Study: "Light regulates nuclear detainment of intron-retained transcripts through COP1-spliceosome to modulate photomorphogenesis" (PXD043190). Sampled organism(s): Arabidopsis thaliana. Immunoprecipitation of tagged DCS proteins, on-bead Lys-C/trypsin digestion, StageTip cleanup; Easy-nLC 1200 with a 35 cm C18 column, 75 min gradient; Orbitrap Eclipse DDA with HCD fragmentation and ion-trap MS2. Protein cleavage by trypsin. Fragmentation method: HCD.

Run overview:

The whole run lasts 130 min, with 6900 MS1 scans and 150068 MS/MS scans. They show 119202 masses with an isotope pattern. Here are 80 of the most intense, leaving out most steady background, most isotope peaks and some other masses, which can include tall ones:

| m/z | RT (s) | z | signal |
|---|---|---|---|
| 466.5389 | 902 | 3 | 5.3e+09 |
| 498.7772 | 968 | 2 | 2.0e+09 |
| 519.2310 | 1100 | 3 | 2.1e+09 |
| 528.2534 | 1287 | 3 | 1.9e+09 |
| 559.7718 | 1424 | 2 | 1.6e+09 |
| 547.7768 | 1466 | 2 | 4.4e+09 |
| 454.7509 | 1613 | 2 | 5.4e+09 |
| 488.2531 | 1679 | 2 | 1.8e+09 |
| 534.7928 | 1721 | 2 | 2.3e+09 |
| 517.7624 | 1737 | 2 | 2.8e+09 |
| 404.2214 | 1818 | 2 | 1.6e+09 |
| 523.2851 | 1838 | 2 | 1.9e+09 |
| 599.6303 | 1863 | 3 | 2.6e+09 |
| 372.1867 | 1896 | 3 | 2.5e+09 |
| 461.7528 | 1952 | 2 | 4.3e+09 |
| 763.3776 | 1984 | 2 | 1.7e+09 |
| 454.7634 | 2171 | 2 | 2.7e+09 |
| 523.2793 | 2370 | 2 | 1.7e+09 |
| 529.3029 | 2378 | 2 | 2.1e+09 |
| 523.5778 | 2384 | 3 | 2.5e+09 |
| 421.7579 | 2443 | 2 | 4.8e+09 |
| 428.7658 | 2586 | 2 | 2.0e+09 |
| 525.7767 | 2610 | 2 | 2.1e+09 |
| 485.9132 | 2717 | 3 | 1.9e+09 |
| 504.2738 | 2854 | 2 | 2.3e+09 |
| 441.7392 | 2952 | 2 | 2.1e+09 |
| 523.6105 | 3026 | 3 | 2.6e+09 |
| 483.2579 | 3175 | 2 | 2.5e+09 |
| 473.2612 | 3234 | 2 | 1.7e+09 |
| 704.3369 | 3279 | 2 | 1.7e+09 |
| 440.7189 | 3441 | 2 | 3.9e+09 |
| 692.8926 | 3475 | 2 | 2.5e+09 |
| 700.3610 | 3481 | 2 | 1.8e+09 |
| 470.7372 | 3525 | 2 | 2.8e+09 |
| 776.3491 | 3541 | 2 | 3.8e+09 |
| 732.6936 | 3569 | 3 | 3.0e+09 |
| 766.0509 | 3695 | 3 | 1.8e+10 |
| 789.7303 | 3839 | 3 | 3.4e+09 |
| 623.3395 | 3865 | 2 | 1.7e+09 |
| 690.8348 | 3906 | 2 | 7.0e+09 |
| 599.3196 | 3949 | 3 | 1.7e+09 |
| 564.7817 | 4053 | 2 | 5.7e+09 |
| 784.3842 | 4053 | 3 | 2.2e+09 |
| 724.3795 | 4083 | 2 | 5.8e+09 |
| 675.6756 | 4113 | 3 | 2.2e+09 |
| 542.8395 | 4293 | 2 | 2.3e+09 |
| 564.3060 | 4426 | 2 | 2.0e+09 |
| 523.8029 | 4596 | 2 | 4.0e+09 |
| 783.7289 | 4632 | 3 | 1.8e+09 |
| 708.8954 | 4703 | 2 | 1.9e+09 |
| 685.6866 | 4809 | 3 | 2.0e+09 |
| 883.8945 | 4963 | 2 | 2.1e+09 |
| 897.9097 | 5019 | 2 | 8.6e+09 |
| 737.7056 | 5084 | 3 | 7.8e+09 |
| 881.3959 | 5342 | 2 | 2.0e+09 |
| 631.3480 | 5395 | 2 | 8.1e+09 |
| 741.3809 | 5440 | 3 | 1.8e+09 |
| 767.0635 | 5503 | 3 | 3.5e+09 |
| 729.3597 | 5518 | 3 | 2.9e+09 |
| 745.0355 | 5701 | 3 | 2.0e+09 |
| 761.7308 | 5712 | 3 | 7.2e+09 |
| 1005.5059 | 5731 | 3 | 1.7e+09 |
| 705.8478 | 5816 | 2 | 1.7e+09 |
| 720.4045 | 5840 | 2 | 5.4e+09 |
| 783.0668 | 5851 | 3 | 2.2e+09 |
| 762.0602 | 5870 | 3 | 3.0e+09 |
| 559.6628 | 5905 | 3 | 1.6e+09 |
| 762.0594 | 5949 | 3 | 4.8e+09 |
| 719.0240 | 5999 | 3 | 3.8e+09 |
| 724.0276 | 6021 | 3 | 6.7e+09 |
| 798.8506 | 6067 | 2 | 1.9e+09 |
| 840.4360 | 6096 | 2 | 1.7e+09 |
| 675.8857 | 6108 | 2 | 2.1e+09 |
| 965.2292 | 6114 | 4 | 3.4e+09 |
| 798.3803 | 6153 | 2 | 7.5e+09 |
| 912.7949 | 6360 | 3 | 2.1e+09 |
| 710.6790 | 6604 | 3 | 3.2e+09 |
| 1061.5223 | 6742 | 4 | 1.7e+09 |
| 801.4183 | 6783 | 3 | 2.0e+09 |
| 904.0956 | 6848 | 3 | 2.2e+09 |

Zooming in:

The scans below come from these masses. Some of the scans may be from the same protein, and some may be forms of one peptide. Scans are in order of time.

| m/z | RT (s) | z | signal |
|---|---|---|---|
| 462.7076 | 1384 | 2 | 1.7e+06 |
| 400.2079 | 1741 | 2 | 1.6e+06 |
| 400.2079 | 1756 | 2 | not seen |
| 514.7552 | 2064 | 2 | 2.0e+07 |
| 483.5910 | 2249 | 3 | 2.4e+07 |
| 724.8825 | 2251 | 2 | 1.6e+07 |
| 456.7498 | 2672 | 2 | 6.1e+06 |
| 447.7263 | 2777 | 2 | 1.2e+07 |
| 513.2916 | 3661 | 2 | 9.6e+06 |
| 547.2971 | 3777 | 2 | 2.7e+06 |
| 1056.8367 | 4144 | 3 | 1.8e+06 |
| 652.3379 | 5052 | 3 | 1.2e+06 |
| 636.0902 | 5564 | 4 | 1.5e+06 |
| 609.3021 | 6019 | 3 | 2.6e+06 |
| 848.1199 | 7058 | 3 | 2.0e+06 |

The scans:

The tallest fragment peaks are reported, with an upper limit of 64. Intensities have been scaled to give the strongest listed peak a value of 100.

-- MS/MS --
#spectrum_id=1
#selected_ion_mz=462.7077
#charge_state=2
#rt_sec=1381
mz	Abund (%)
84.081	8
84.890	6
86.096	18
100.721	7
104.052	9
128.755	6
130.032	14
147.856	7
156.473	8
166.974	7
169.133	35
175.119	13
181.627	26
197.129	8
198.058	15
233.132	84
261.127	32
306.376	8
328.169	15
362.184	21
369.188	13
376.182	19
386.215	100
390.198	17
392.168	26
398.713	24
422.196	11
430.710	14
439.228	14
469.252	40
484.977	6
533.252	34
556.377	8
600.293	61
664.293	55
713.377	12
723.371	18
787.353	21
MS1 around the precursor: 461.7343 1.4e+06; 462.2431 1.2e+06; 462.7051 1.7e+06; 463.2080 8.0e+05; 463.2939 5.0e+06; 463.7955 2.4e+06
ID: M[+15.9949]LMM[+15.9949]PGGR (very high, 99%)
Interpreted peaks: {"175.12": "y1", "386.22": "y4", "533.25": "y5", "664.29": "y6", "261.13": "b2", "392.17": "b3", "369.19": "y4-NH3", "469.25": "y5-CH4SO", "600.29": "y6-CH4SO", "713.38": "y7-CH4SO", "197.13": "b2-CH4SO", "328.17": "b3-CH4SO", "233.13": "a2", "430.71": "precursor-CH4SO^2", "86.10": "imm(L/I)", "104.05": "imm(M)"}

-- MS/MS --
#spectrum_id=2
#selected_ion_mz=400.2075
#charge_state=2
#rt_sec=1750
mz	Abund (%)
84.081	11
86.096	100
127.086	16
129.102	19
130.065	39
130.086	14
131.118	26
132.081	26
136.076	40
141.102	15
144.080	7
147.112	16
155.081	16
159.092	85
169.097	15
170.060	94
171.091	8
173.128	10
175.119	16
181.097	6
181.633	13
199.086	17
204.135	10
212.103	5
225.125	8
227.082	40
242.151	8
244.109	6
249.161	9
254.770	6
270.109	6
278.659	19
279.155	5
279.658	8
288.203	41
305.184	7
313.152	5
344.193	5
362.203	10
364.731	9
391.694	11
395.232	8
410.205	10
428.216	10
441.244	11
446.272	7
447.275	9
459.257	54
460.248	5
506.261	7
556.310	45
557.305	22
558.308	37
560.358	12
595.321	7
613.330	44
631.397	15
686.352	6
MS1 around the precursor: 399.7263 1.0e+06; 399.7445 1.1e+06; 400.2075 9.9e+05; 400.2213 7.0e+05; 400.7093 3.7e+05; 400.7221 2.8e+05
ID: WGPPGTGK (very high, 99%)
Interpreted peaks: {"147.11": "y1", "204.14": "y2", "305.18": "y3", "362.20": "y4", "459.26": "y5", "556.31": "y6", "278.66": "y6^2", "613.33": "y7", "244.11": "b2", "129.10": "y1-H2O", "130.09": "y1-NH3", "344.19": "y4-H2O", "441.24": "y5-H2O", "595.32": "y7-H2O", "391.69": "precursor-NH3^2", "313.15": "PGTG internal", "410.21": "PPGTG internal", "84.08": "imm(K-NH3)", "159.09": "imm(W)"}

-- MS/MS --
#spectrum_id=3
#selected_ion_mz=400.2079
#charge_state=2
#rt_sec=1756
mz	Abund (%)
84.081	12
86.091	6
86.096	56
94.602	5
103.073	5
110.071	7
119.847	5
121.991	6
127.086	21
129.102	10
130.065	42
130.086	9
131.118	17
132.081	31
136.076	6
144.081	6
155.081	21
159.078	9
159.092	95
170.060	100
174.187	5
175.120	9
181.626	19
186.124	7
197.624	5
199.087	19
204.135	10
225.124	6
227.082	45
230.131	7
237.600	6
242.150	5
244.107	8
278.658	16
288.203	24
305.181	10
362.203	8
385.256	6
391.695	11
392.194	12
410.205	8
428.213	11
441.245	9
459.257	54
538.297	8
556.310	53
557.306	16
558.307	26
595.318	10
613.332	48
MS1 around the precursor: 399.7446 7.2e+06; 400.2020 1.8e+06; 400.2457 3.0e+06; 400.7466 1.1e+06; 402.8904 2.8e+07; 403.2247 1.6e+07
Same precursor as scan 2 and at about the same time. Recurring here: scan 2's b2, y2, y3, y4, y5, y6, y6^2 and y7.
ID: WGPPGTGK (very high, 99%)
Interpreted peaks: {"204.14": "y2", "305.18": "y3", "362.20": "y4", "459.26": "y5", "230.13": "y5^2", "556.31": "y6", "278.66": "y6^2", "613.33": "y7", "244.11": "b2", "129.10": "y1-H2O", "130.09": "y1-NH3", "186.12": "y2-H2O", "441.25": "y5-H2O", "538.30": "y6-H2O", "595.32": "y7-H2O", "391.70": "precursor-NH3^2", "410.21": "PPGTG internal", "84.08": "imm(K-NH3)", "159.09": "imm(W)"}

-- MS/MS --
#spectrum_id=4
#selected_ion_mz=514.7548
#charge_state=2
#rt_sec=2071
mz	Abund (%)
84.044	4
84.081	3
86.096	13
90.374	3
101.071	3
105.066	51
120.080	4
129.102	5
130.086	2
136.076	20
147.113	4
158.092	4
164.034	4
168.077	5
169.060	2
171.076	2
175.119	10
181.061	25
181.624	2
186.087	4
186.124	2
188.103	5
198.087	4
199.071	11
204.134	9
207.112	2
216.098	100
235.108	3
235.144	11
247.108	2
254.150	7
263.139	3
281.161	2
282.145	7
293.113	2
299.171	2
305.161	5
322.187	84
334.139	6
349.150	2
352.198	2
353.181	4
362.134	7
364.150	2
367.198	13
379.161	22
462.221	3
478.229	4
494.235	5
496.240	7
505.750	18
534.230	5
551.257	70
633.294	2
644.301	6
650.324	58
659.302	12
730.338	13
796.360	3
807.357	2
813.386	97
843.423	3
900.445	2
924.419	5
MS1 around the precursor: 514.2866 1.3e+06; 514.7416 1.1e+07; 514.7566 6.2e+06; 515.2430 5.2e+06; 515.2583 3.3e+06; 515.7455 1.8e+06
ID: QGIAYEYGK (very high, 99%)
Interpreted peaks: {"147.11": "y1", "204.13": "y2", "367.20": "y3", "496.24": "y4", "659.30": "y5", "730.34": "y6", "843.42": "y7", "900.45": "y8", "186.09": "b2", "299.17": "b3", "129.10": "y1-H2O", "130.09": "y1-NH3", "186.12": "y2-H2O", "478.23": "y4-H2O", "168.08": "b2-H2O", "169.06": "b2-NH3", "281.16": "b3-H2O", "282.15": "b3-NH3", "352.20": "b4-H2O", "353.18": "b4-NH3", "644.30": "b6-H2O", "101.07": "a1", "158.09": "a2", "505.75": "precursor-H2O^2", "364.15": "AYE internal", "84.04": "imm(E-H2O)", "84.08": "imm(K-NH3)", "86.10": "imm(L/I)", "136.08": "imm(Y)"}
Probably mixed in: SQYVGGDFR (2+, m/z 514.74): y1 175.12, b2 216.10, y2 322.19, b3 379.16, y4 494.24, y5 551.26, y6 650.32, y7 813.39

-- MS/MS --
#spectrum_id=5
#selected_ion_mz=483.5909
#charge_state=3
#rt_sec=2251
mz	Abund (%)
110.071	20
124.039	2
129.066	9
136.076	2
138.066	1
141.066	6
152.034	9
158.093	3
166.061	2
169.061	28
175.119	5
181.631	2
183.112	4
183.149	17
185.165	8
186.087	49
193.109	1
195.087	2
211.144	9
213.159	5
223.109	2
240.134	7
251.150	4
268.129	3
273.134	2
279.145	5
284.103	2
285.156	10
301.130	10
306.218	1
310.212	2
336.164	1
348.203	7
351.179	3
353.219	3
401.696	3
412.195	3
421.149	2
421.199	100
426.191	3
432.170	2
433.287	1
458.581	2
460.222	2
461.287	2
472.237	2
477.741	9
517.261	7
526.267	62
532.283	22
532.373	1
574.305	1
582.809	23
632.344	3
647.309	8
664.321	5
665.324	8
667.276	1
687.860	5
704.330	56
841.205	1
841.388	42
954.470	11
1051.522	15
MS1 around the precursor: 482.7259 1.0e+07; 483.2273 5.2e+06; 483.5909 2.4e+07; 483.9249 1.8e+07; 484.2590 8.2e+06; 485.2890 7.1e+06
ID: GQVLPIHGDGSNVR (very high, 99%)
Interpreted peaks: {"175.12": "y1", "532.28": "y5", "647.31": "y6", "704.33": "y7", "841.39": "y8", "421.20": "y8^2", "954.47": "y9", "477.74": "y9^2", "1051.52": "y10", "526.27": "y10^2", "582.81": "y11^2", "632.34": "y12^2", "186.09": "b2", "285.16": "b3", "412.20": "y8-H2O^2", "517.26": "y10-H2O^2", "687.86": "y13-NH3^2", "169.06": "b2-NH3", "268.13": "b3-NH3", "158.09": "a2", "183.15": "LP-CO internal", "185.17": "VL-CO internal", "195.09": "HG internal", "211.14": "LP internal", "213.16": "VL internal", "251.15": "IH internal", "310.21": "VLP internal", "348.20": "PIH internal", "461.29": "LPIH internal", "110.07": "imm(H)"}

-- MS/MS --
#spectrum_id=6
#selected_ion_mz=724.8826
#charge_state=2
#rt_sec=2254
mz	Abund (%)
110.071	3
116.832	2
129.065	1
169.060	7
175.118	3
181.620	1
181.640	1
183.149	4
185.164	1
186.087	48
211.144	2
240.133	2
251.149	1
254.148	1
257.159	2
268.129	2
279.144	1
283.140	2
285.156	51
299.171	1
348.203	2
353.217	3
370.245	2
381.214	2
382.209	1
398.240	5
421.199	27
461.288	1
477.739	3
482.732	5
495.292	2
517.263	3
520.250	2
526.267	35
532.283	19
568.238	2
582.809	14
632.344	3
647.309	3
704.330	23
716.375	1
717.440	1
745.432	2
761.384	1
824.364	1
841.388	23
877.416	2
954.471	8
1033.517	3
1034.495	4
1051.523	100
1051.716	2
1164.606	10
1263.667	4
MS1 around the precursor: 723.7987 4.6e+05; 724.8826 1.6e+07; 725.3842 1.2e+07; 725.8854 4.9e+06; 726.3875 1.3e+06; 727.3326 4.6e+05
The same neutral mass as scan 5, in a different charge state and at about the same time. Shared peaks include that scan's y8, y8^2, y9, y9^2, y10, y10^2, y11^2 and y12^2.
ID: GQVLPIHGDGSNVR (very high, 99%)
Interpreted peaks: {"175.12": "y1", "532.28": "y5", "647.31": "y6", "704.33": "y7", "841.39": "y8", "421.20": "y8^2", "954.47": "y9", "477.74": "y9^2", "1051.52": "y10", "526.27": "y10^2", "1164.61": "y11", "582.81": "y11^2", "1263.67": "y12", "632.34": "y12^2", "186.09": "b2", "285.16": "b3", "398.24": "b4", "495.29": "b5", "745.43": "b7", "824.36": "y8-NH3", "1033.52": "y10-H2O", "1034.50": "y10-NH3", "517.26": "y10-H2O^2", "169.06": "b2-NH3", "268.13": "b3-NH3", "381.21": "b4-NH3", "257.16": "a3", "370.25": "a4", "717.44": "a7", "716.38": "precursor-NH3^2", "183.15": "LP-CO internal", "211.14": "LP internal", "251.15": "IH internal", "348.20": "PIH internal", "461.29": "LPIH internal", "520.25": "PIHGD internal", "110.07": "imm(H)"}

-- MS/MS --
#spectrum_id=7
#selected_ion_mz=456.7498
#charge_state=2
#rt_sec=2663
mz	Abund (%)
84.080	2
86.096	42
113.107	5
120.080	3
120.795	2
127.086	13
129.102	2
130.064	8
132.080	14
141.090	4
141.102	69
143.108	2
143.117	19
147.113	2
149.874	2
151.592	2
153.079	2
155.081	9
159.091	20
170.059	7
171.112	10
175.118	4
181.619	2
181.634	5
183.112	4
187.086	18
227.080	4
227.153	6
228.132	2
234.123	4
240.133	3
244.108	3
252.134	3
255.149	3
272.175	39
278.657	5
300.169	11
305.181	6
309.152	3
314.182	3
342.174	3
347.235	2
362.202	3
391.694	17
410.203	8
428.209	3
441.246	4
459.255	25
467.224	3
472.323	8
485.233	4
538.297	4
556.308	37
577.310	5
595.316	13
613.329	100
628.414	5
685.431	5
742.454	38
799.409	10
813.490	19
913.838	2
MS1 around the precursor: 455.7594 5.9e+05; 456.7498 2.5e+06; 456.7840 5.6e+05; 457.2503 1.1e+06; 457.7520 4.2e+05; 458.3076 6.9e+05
Compared with scan 3, this peptide measures about 113.08 Da heavier. Shared peaks include that scan's y3, y4, y5, y6, y6^2 and y7.
ID: IWGPPGTGK (very high, 99%)
Interpreted peaks: {"147.11": "y1", "305.18": "y3", "362.20": "y4", "459.26": "y5", "556.31": "y6", "278.66": "y6^2", "613.33": "y7", "799.41": "y8", "300.17": "b2", "129.10": "y1-H2O", "441.25": "y5-H2O", "538.30": "y6-H2O", "595.32": "y7-H2O", "391.69": "y8-NH3^2", "272.18": "a2", "127.09": "GP-CO internal", "155.08": "GP internal", "244.11": "WG internal", "252.13": "GPP internal", "309.15": "GPPG internal", "410.20": "PPGTG internal", "84.08": "imm(K-NH3)", "86.10": "imm(L/I)", "159.09": "imm(W)"}

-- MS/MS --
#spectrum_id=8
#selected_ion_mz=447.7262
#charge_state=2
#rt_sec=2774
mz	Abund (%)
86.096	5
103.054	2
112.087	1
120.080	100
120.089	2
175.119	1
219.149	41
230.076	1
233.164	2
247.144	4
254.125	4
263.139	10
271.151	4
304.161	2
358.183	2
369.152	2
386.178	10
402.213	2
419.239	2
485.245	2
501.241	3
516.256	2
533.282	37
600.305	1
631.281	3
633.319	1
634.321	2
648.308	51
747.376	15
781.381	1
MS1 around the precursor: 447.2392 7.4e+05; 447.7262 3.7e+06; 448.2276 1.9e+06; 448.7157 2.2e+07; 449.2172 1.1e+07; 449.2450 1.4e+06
ID: FVDNRPF (very high, 99%)
Interpreted peaks: {"263.14": "y2", "419.24": "y3", "533.28": "y4", "648.31": "y5", "747.38": "y6", "247.14": "b2", "402.21": "y3-NH3", "516.26": "y4-NH3", "631.28": "y5-NH3", "219.15": "a2", "230.08": "DN internal", "271.15": "NR internal", "386.18": "DNR internal", "485.25": "VDNR internal", "112.09": "imm(R-NH3)", "120.08": "imm(F)"}

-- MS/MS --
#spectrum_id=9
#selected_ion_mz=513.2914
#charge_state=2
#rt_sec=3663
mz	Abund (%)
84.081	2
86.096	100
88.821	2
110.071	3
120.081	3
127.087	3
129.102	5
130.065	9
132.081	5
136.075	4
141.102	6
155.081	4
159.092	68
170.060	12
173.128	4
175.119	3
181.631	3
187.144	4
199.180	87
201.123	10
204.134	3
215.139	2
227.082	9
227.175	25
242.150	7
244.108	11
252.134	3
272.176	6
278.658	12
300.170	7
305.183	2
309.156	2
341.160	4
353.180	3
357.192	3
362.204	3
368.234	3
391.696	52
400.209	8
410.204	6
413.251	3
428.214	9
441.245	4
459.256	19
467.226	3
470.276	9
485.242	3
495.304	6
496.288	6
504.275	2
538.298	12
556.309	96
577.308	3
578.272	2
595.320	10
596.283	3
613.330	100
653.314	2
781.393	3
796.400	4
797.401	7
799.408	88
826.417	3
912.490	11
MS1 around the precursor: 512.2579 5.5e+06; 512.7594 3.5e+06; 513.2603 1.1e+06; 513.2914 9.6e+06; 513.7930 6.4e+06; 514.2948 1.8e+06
Relative to scan 7, this peptide measures about 113.08 Da heavier. Shared peaks include that scan's y3, y4, y5, y6, y6^2, y7 and y8. Moved by the same mass: that scan's b2 to 413.25 (b3 here).
ID: LIWGPPGTGK (very high, 99%)
Interpreted peaks: {"204.13": "y2", "305.18": "y3", "362.20": "y4", "459.26": "y5", "556.31": "y6", "278.66": "y6^2", "613.33": "y7", "799.41": "y8", "400.21": "y8^2", "912.49": "y9", "227.18": "b2", "413.25": "b3", "470.28": "b4", "129.10": "y1-H2O", "441.25": "y5-H2O", "538.30": "y6-H2O", "595.32": "y7-H2O", "781.39": "y8-H2O", "391.70": "y8-NH3^2", "199.18": "a2", "127.09": "GP-CO internal", "155.08": "GP internal", "244.11": "WG internal", "252.13": "GPP internal", "272.18": "IW-CO internal", "300.17": "IW internal", "309.16": "GPPG internal", "341.16": "WGP internal", "353.18": "PPGT internal", "357.19": "IWG internal", "410.20": "PPGTG internal", "84.08": "imm(K-NH3)", "86.10": "imm(L/I)", "159.09": "imm(W)"}

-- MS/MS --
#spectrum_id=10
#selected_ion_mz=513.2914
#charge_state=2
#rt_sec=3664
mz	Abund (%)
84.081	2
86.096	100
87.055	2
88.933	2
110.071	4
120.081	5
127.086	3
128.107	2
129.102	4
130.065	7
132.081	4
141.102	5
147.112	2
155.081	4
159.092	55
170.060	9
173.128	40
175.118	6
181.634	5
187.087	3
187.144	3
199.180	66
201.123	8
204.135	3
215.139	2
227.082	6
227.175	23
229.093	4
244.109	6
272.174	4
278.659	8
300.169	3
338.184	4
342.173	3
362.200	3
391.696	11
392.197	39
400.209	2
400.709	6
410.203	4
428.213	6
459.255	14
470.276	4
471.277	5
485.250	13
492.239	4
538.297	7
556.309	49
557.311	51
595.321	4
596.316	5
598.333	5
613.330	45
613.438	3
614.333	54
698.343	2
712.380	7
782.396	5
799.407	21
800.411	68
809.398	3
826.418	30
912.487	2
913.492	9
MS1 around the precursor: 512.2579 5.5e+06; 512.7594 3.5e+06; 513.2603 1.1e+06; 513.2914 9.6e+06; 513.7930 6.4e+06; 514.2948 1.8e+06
Same precursor as scan 9 and at about the same time. Recurring here: that scan's y4, y5, y6, y6^2, y7, y8, y8^2 and y9.
ID: LIWGPPGTGK (very high, 99%)
Interpreted peaks: {"147.11": "y1", "204.14": "y2", "362.20": "y4", "459.26": "y5", "556.31": "y6", "278.66": "y6^2", "613.33": "y7", "799.41": "y8", "400.21": "y8^2", "912.49": "y9", "227.18": "b2", "470.28": "b4", "129.10": "y1-H2O", "538.30": "y6-H2O", "595.32": "y7-H2O", "391.70": "y8-NH3^2", "199.18": "a2", "127.09": "GP-CO internal", "155.08": "GP internal", "244.11": "WG internal", "272.17": "IW-CO internal", "300.17": "IW internal", "410.20": "PPGTG internal", "84.08": "imm(K-NH3)", "86.10": "imm(L/I)", "159.09": "imm(W)"}

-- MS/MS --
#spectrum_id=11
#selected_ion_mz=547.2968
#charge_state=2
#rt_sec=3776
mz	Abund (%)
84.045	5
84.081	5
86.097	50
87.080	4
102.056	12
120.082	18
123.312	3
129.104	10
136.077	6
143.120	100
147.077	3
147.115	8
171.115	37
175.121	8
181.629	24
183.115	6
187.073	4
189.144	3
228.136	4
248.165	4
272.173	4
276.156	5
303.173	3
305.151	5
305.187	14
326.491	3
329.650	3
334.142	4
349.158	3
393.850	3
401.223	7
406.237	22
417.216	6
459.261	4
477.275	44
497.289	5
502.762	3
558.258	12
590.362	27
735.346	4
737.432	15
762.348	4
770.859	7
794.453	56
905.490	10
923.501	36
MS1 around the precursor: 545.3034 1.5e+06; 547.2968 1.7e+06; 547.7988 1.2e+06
ID: GLEGFIATGTK (very high, 99%)
Interpreted peaks: {"147.12": "y1", "248.17": "y2", "305.19": "y3", "406.24": "y4", "477.28": "y5", "590.36": "y6", "737.43": "y7", "794.45": "y8", "923.50": "y9", "171.12": "b2", "129.10": "y1-H2O", "459.26": "y5-H2O", "905.49": "y9-H2O", "143.12": "a2", "187.07": "EG internal", "84.05": "imm(E-H2O)", "84.08": "imm(K-NH3)", "86.10": "imm(L/I)", "102.06": "imm(E)", "120.08": "imm(F)"}

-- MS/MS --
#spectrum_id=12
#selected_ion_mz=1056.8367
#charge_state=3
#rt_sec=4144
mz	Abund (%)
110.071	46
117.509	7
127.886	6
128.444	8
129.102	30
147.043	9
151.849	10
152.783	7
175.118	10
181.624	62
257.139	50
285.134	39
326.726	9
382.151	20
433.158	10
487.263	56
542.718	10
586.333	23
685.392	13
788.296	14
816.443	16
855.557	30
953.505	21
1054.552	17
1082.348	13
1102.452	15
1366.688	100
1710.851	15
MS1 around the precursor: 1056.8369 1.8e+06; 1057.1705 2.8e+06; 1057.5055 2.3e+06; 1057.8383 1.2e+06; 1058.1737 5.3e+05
ID: HFDGSEDNSLAATLSEKPSQTHMVVPSQR (high, 90%)
Interpreted peaks: {"175.12": "y1", "487.26": "y4", "586.33": "y5", "685.39": "y6", "816.44": "y7", "953.51": "y8", "1054.55": "y9", "1366.69": "y12", "1710.85": "y15", "285.13": "b2", "788.30": "b7", "1102.45": "b10", "382.15": "b3-H2O", "542.72": "b10-H2O^2", "257.14": "a2", "110.07": "imm(H)"}

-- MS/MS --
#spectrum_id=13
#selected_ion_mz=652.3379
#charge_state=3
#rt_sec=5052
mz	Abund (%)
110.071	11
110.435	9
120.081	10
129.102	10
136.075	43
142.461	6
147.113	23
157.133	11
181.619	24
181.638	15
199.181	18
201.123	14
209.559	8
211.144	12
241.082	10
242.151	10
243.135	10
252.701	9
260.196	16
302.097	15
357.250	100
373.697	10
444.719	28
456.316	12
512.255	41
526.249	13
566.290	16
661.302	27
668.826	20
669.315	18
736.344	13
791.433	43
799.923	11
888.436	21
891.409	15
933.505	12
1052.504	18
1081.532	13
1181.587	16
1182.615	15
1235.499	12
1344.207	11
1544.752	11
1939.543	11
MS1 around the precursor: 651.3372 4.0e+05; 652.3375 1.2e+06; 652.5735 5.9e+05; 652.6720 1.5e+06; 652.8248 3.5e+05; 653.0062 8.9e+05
ID: SALHDHLGGYLGDYVPLK (very high, 99%)
Interpreted peaks: {"147.11": "y1", "260.20": "y2", "357.25": "y3", "456.32": "y4", "791.43": "y7", "661.30": "b6", "888.44": "b9", "444.72": "b9^2", "526.25": "b10^2", "668.83": "b13^2", "129.10": "y1-H2O", "211.14": "PL internal", "110.07": "imm(H)", "136.08": "imm(Y)"}

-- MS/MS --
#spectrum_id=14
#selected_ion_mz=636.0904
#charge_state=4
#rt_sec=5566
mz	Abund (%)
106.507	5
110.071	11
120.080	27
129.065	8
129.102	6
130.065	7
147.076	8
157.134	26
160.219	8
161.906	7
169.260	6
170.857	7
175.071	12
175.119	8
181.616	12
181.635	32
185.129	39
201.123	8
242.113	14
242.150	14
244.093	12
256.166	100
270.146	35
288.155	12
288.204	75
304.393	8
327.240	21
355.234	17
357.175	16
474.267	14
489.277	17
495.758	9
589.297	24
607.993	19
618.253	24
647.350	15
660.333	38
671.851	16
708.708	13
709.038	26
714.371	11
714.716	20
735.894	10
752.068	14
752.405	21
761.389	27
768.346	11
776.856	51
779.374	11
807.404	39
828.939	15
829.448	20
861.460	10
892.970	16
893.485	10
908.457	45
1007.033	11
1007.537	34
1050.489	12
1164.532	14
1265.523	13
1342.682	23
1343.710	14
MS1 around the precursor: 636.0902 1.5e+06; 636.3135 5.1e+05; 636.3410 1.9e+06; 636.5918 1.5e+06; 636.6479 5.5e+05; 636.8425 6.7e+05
ID: SSLLQDIQSVKPTHVFNSAGVTGR (very high, 99%)
Interpreted peaks: {"175.12": "y1", "489.28": "y5", "647.35": "y7", "761.39": "y8", "908.46": "y9", "1007.54": "y10", "1342.68": "y13", "671.85": "y13^2", "735.89": "y14^2", "828.94": "y16^2", "892.97": "y17^2", "1007.03": "y19^2", "714.37": "y20^3", "752.07": "y21^3", "175.07": "b2", "288.16": "b3", "495.76": "y10-NH3^2", "270.15": "b3-H2O", "147.08": "a2", "355.23": "LLQ internal", "357.18": "LQD internal", "110.07": "imm(H)", "120.08": "imm(F)", "752.41": "y21^3 M+1", "829.45": "y16^2 M+1"}

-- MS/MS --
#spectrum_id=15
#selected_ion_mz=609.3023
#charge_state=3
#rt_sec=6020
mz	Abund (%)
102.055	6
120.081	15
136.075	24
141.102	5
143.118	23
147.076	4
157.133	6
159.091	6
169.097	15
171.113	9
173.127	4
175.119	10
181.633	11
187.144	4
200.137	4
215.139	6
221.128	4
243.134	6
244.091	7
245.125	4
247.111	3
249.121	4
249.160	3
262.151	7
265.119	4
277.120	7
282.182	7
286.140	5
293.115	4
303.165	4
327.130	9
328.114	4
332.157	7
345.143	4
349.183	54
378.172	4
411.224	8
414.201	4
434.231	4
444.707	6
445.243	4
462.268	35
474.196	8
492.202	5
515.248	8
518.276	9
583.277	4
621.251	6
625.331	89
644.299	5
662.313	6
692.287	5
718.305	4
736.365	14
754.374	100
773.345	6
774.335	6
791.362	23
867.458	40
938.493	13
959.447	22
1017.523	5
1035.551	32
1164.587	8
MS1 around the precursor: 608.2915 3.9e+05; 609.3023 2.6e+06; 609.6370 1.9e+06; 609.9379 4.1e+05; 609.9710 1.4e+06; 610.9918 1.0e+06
ID: AVDQTFEPAIEYLSSR (very high, 99%)
Interpreted peaks: {"175.12": "y1", "262.15": "y2", "349.18": "y3", "462.27": "y4", "625.33": "y5", "754.37": "y6", "867.46": "y7", "434.23": "y7^2", "938.49": "y8", "1035.55": "y9", "518.28": "y9^2", "1164.59": "y10", "171.11": "b2", "286.14": "b3", "414.20": "b4", "515.25": "b5", "662.31": "b6", "791.36": "b7", "959.45": "b9", "245.13": "y2-NH3", "332.16": "y3-NH3", "445.24": "y4-NH3", "736.37": "y6-H2O", "644.30": "b6-H2O", "773.35": "b7-H2O", "774.34": "b7-NH3", "143.12": "a2", "141.10": "PA-CO internal", "169.10": "PA internal", "215.14": "IE-CO internal", "221.13": "TF-CO internal", "243.13": "IE internal", "244.09": "DQ internal", "249.12": "TF internal", "265.12": "EY-CO internal", "277.12": "FE internal", "282.18": "PAI internal", "293.12": "EY internal", "327.13": "DQT-H2O internal", "345.14": "DQT internal", "411.22": "EPAI internal", "102.06": "imm(E)", "120.08": "imm(F)", "136.08": "imm(Y)"}

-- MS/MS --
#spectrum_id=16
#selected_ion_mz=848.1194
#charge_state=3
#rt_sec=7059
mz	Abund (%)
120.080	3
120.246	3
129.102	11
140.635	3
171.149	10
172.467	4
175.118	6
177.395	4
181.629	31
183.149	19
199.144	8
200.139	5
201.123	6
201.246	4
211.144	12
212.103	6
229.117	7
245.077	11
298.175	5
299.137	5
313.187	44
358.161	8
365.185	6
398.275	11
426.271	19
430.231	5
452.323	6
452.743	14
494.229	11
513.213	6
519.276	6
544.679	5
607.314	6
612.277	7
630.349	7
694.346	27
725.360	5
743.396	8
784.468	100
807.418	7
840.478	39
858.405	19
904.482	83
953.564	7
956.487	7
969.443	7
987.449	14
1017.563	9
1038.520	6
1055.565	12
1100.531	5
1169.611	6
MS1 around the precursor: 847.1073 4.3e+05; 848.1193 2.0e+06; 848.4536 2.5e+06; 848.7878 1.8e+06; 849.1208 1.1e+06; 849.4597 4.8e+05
ID: VVNIPNSMTVLDELLPISIEM[+15.9949]AK (very high, 99%)
Interpreted peaks: {"365.19": "y3", "494.23": "y4", "607.31": "y5", "694.35": "y6", "904.48": "y8", "452.74": "y8^2", "1017.56": "y9", "630.35": "y11^2", "199.14": "b2", "313.19": "b3", "426.27": "b4", "956.49": "b9", "1055.57": "b10", "129.10": "y1-H2O", "200.14": "y2-H2O", "201.12": "y2-NH3", "430.23": "y4-CH4SO", "840.48": "y8-CH4SO", "953.56": "y9-CH4SO", "1038.52": "b10-NH3", "171.15": "a2", "398.28": "a4", "183.15": "IP-CO internal", "211.14": "IP internal", "212.10": "PN internal", "229.12": "LD internal", "245.08": "DE internal", "298.18": "PIS internal", "299.14": "PNS internal", "358.16": "LDE internal"}

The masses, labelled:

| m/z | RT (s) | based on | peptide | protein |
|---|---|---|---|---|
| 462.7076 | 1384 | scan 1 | M[+15.9949]LMM[+15.9949]PGGR | RHM1 (or a close relative) |
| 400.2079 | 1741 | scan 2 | WGPPGTGK | F1E22.14 (Q9SHX8) |
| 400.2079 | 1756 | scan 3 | WGPPGTGK | F1E22.14 (Q9SHX8) |
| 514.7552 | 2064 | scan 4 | QGIAYEYGK | RHM1 |
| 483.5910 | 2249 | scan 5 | GQVLPIHGDGSNVR | RHM1 |
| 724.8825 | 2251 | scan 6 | GQVLPIHGDGSNVR | RHM1 |
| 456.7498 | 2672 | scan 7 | IWGPPGTGK | F1E22.14 (Q9SHX8) |
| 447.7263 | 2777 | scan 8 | FVDNRPF | RHM1 |
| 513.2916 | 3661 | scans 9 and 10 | LIWGPPGTGK | F1E22.14 (Q9SHX8) |
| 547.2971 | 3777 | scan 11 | GLEGFIATGTK | SH3P1 |
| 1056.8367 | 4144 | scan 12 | HFDGSEDNSLAATLSEKPSQTHMVVPSQR | RHM1 |
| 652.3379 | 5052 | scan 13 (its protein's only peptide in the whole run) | SALHDHLGGYLGDYVPLK | T19K24.3 (rests on one peptide) |
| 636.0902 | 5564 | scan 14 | SSLLQDIQSVKPTHVFNSAGVTGR | RHM1 |
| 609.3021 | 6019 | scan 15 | AVDQTFEPAIEYLSSR | hypothetical protein (A0A7G2EEJ6) |
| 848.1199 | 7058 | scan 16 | VVNIPNSMTVLDELLPISIEM[+15.9949]AK | RHM1 |

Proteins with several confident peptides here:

- Scans 1, 4, 5, 6, 8, 12, 14 and 16: 7 peptides of Trifunctional UDP-glucose 4,6-dehydratase/UDP-4-keto-6-deoxy-D-glucose 3,5-epimerase/UDP-4-keto-L-rhamnose-reductase RHM1 (RHM1, Q9SYM5). These scans cover residues 210-223, 279-285, 339-375, 407-415, 422-445 and 562-584 of its 669 residues. 1 of the peptides could also come from a close relative.
- Scans 2, 3, 7, 9 and 10: 3 peptides of F1E22.14 (Q9SHX8). These scans cover residues 263-272 of its 1076 residues.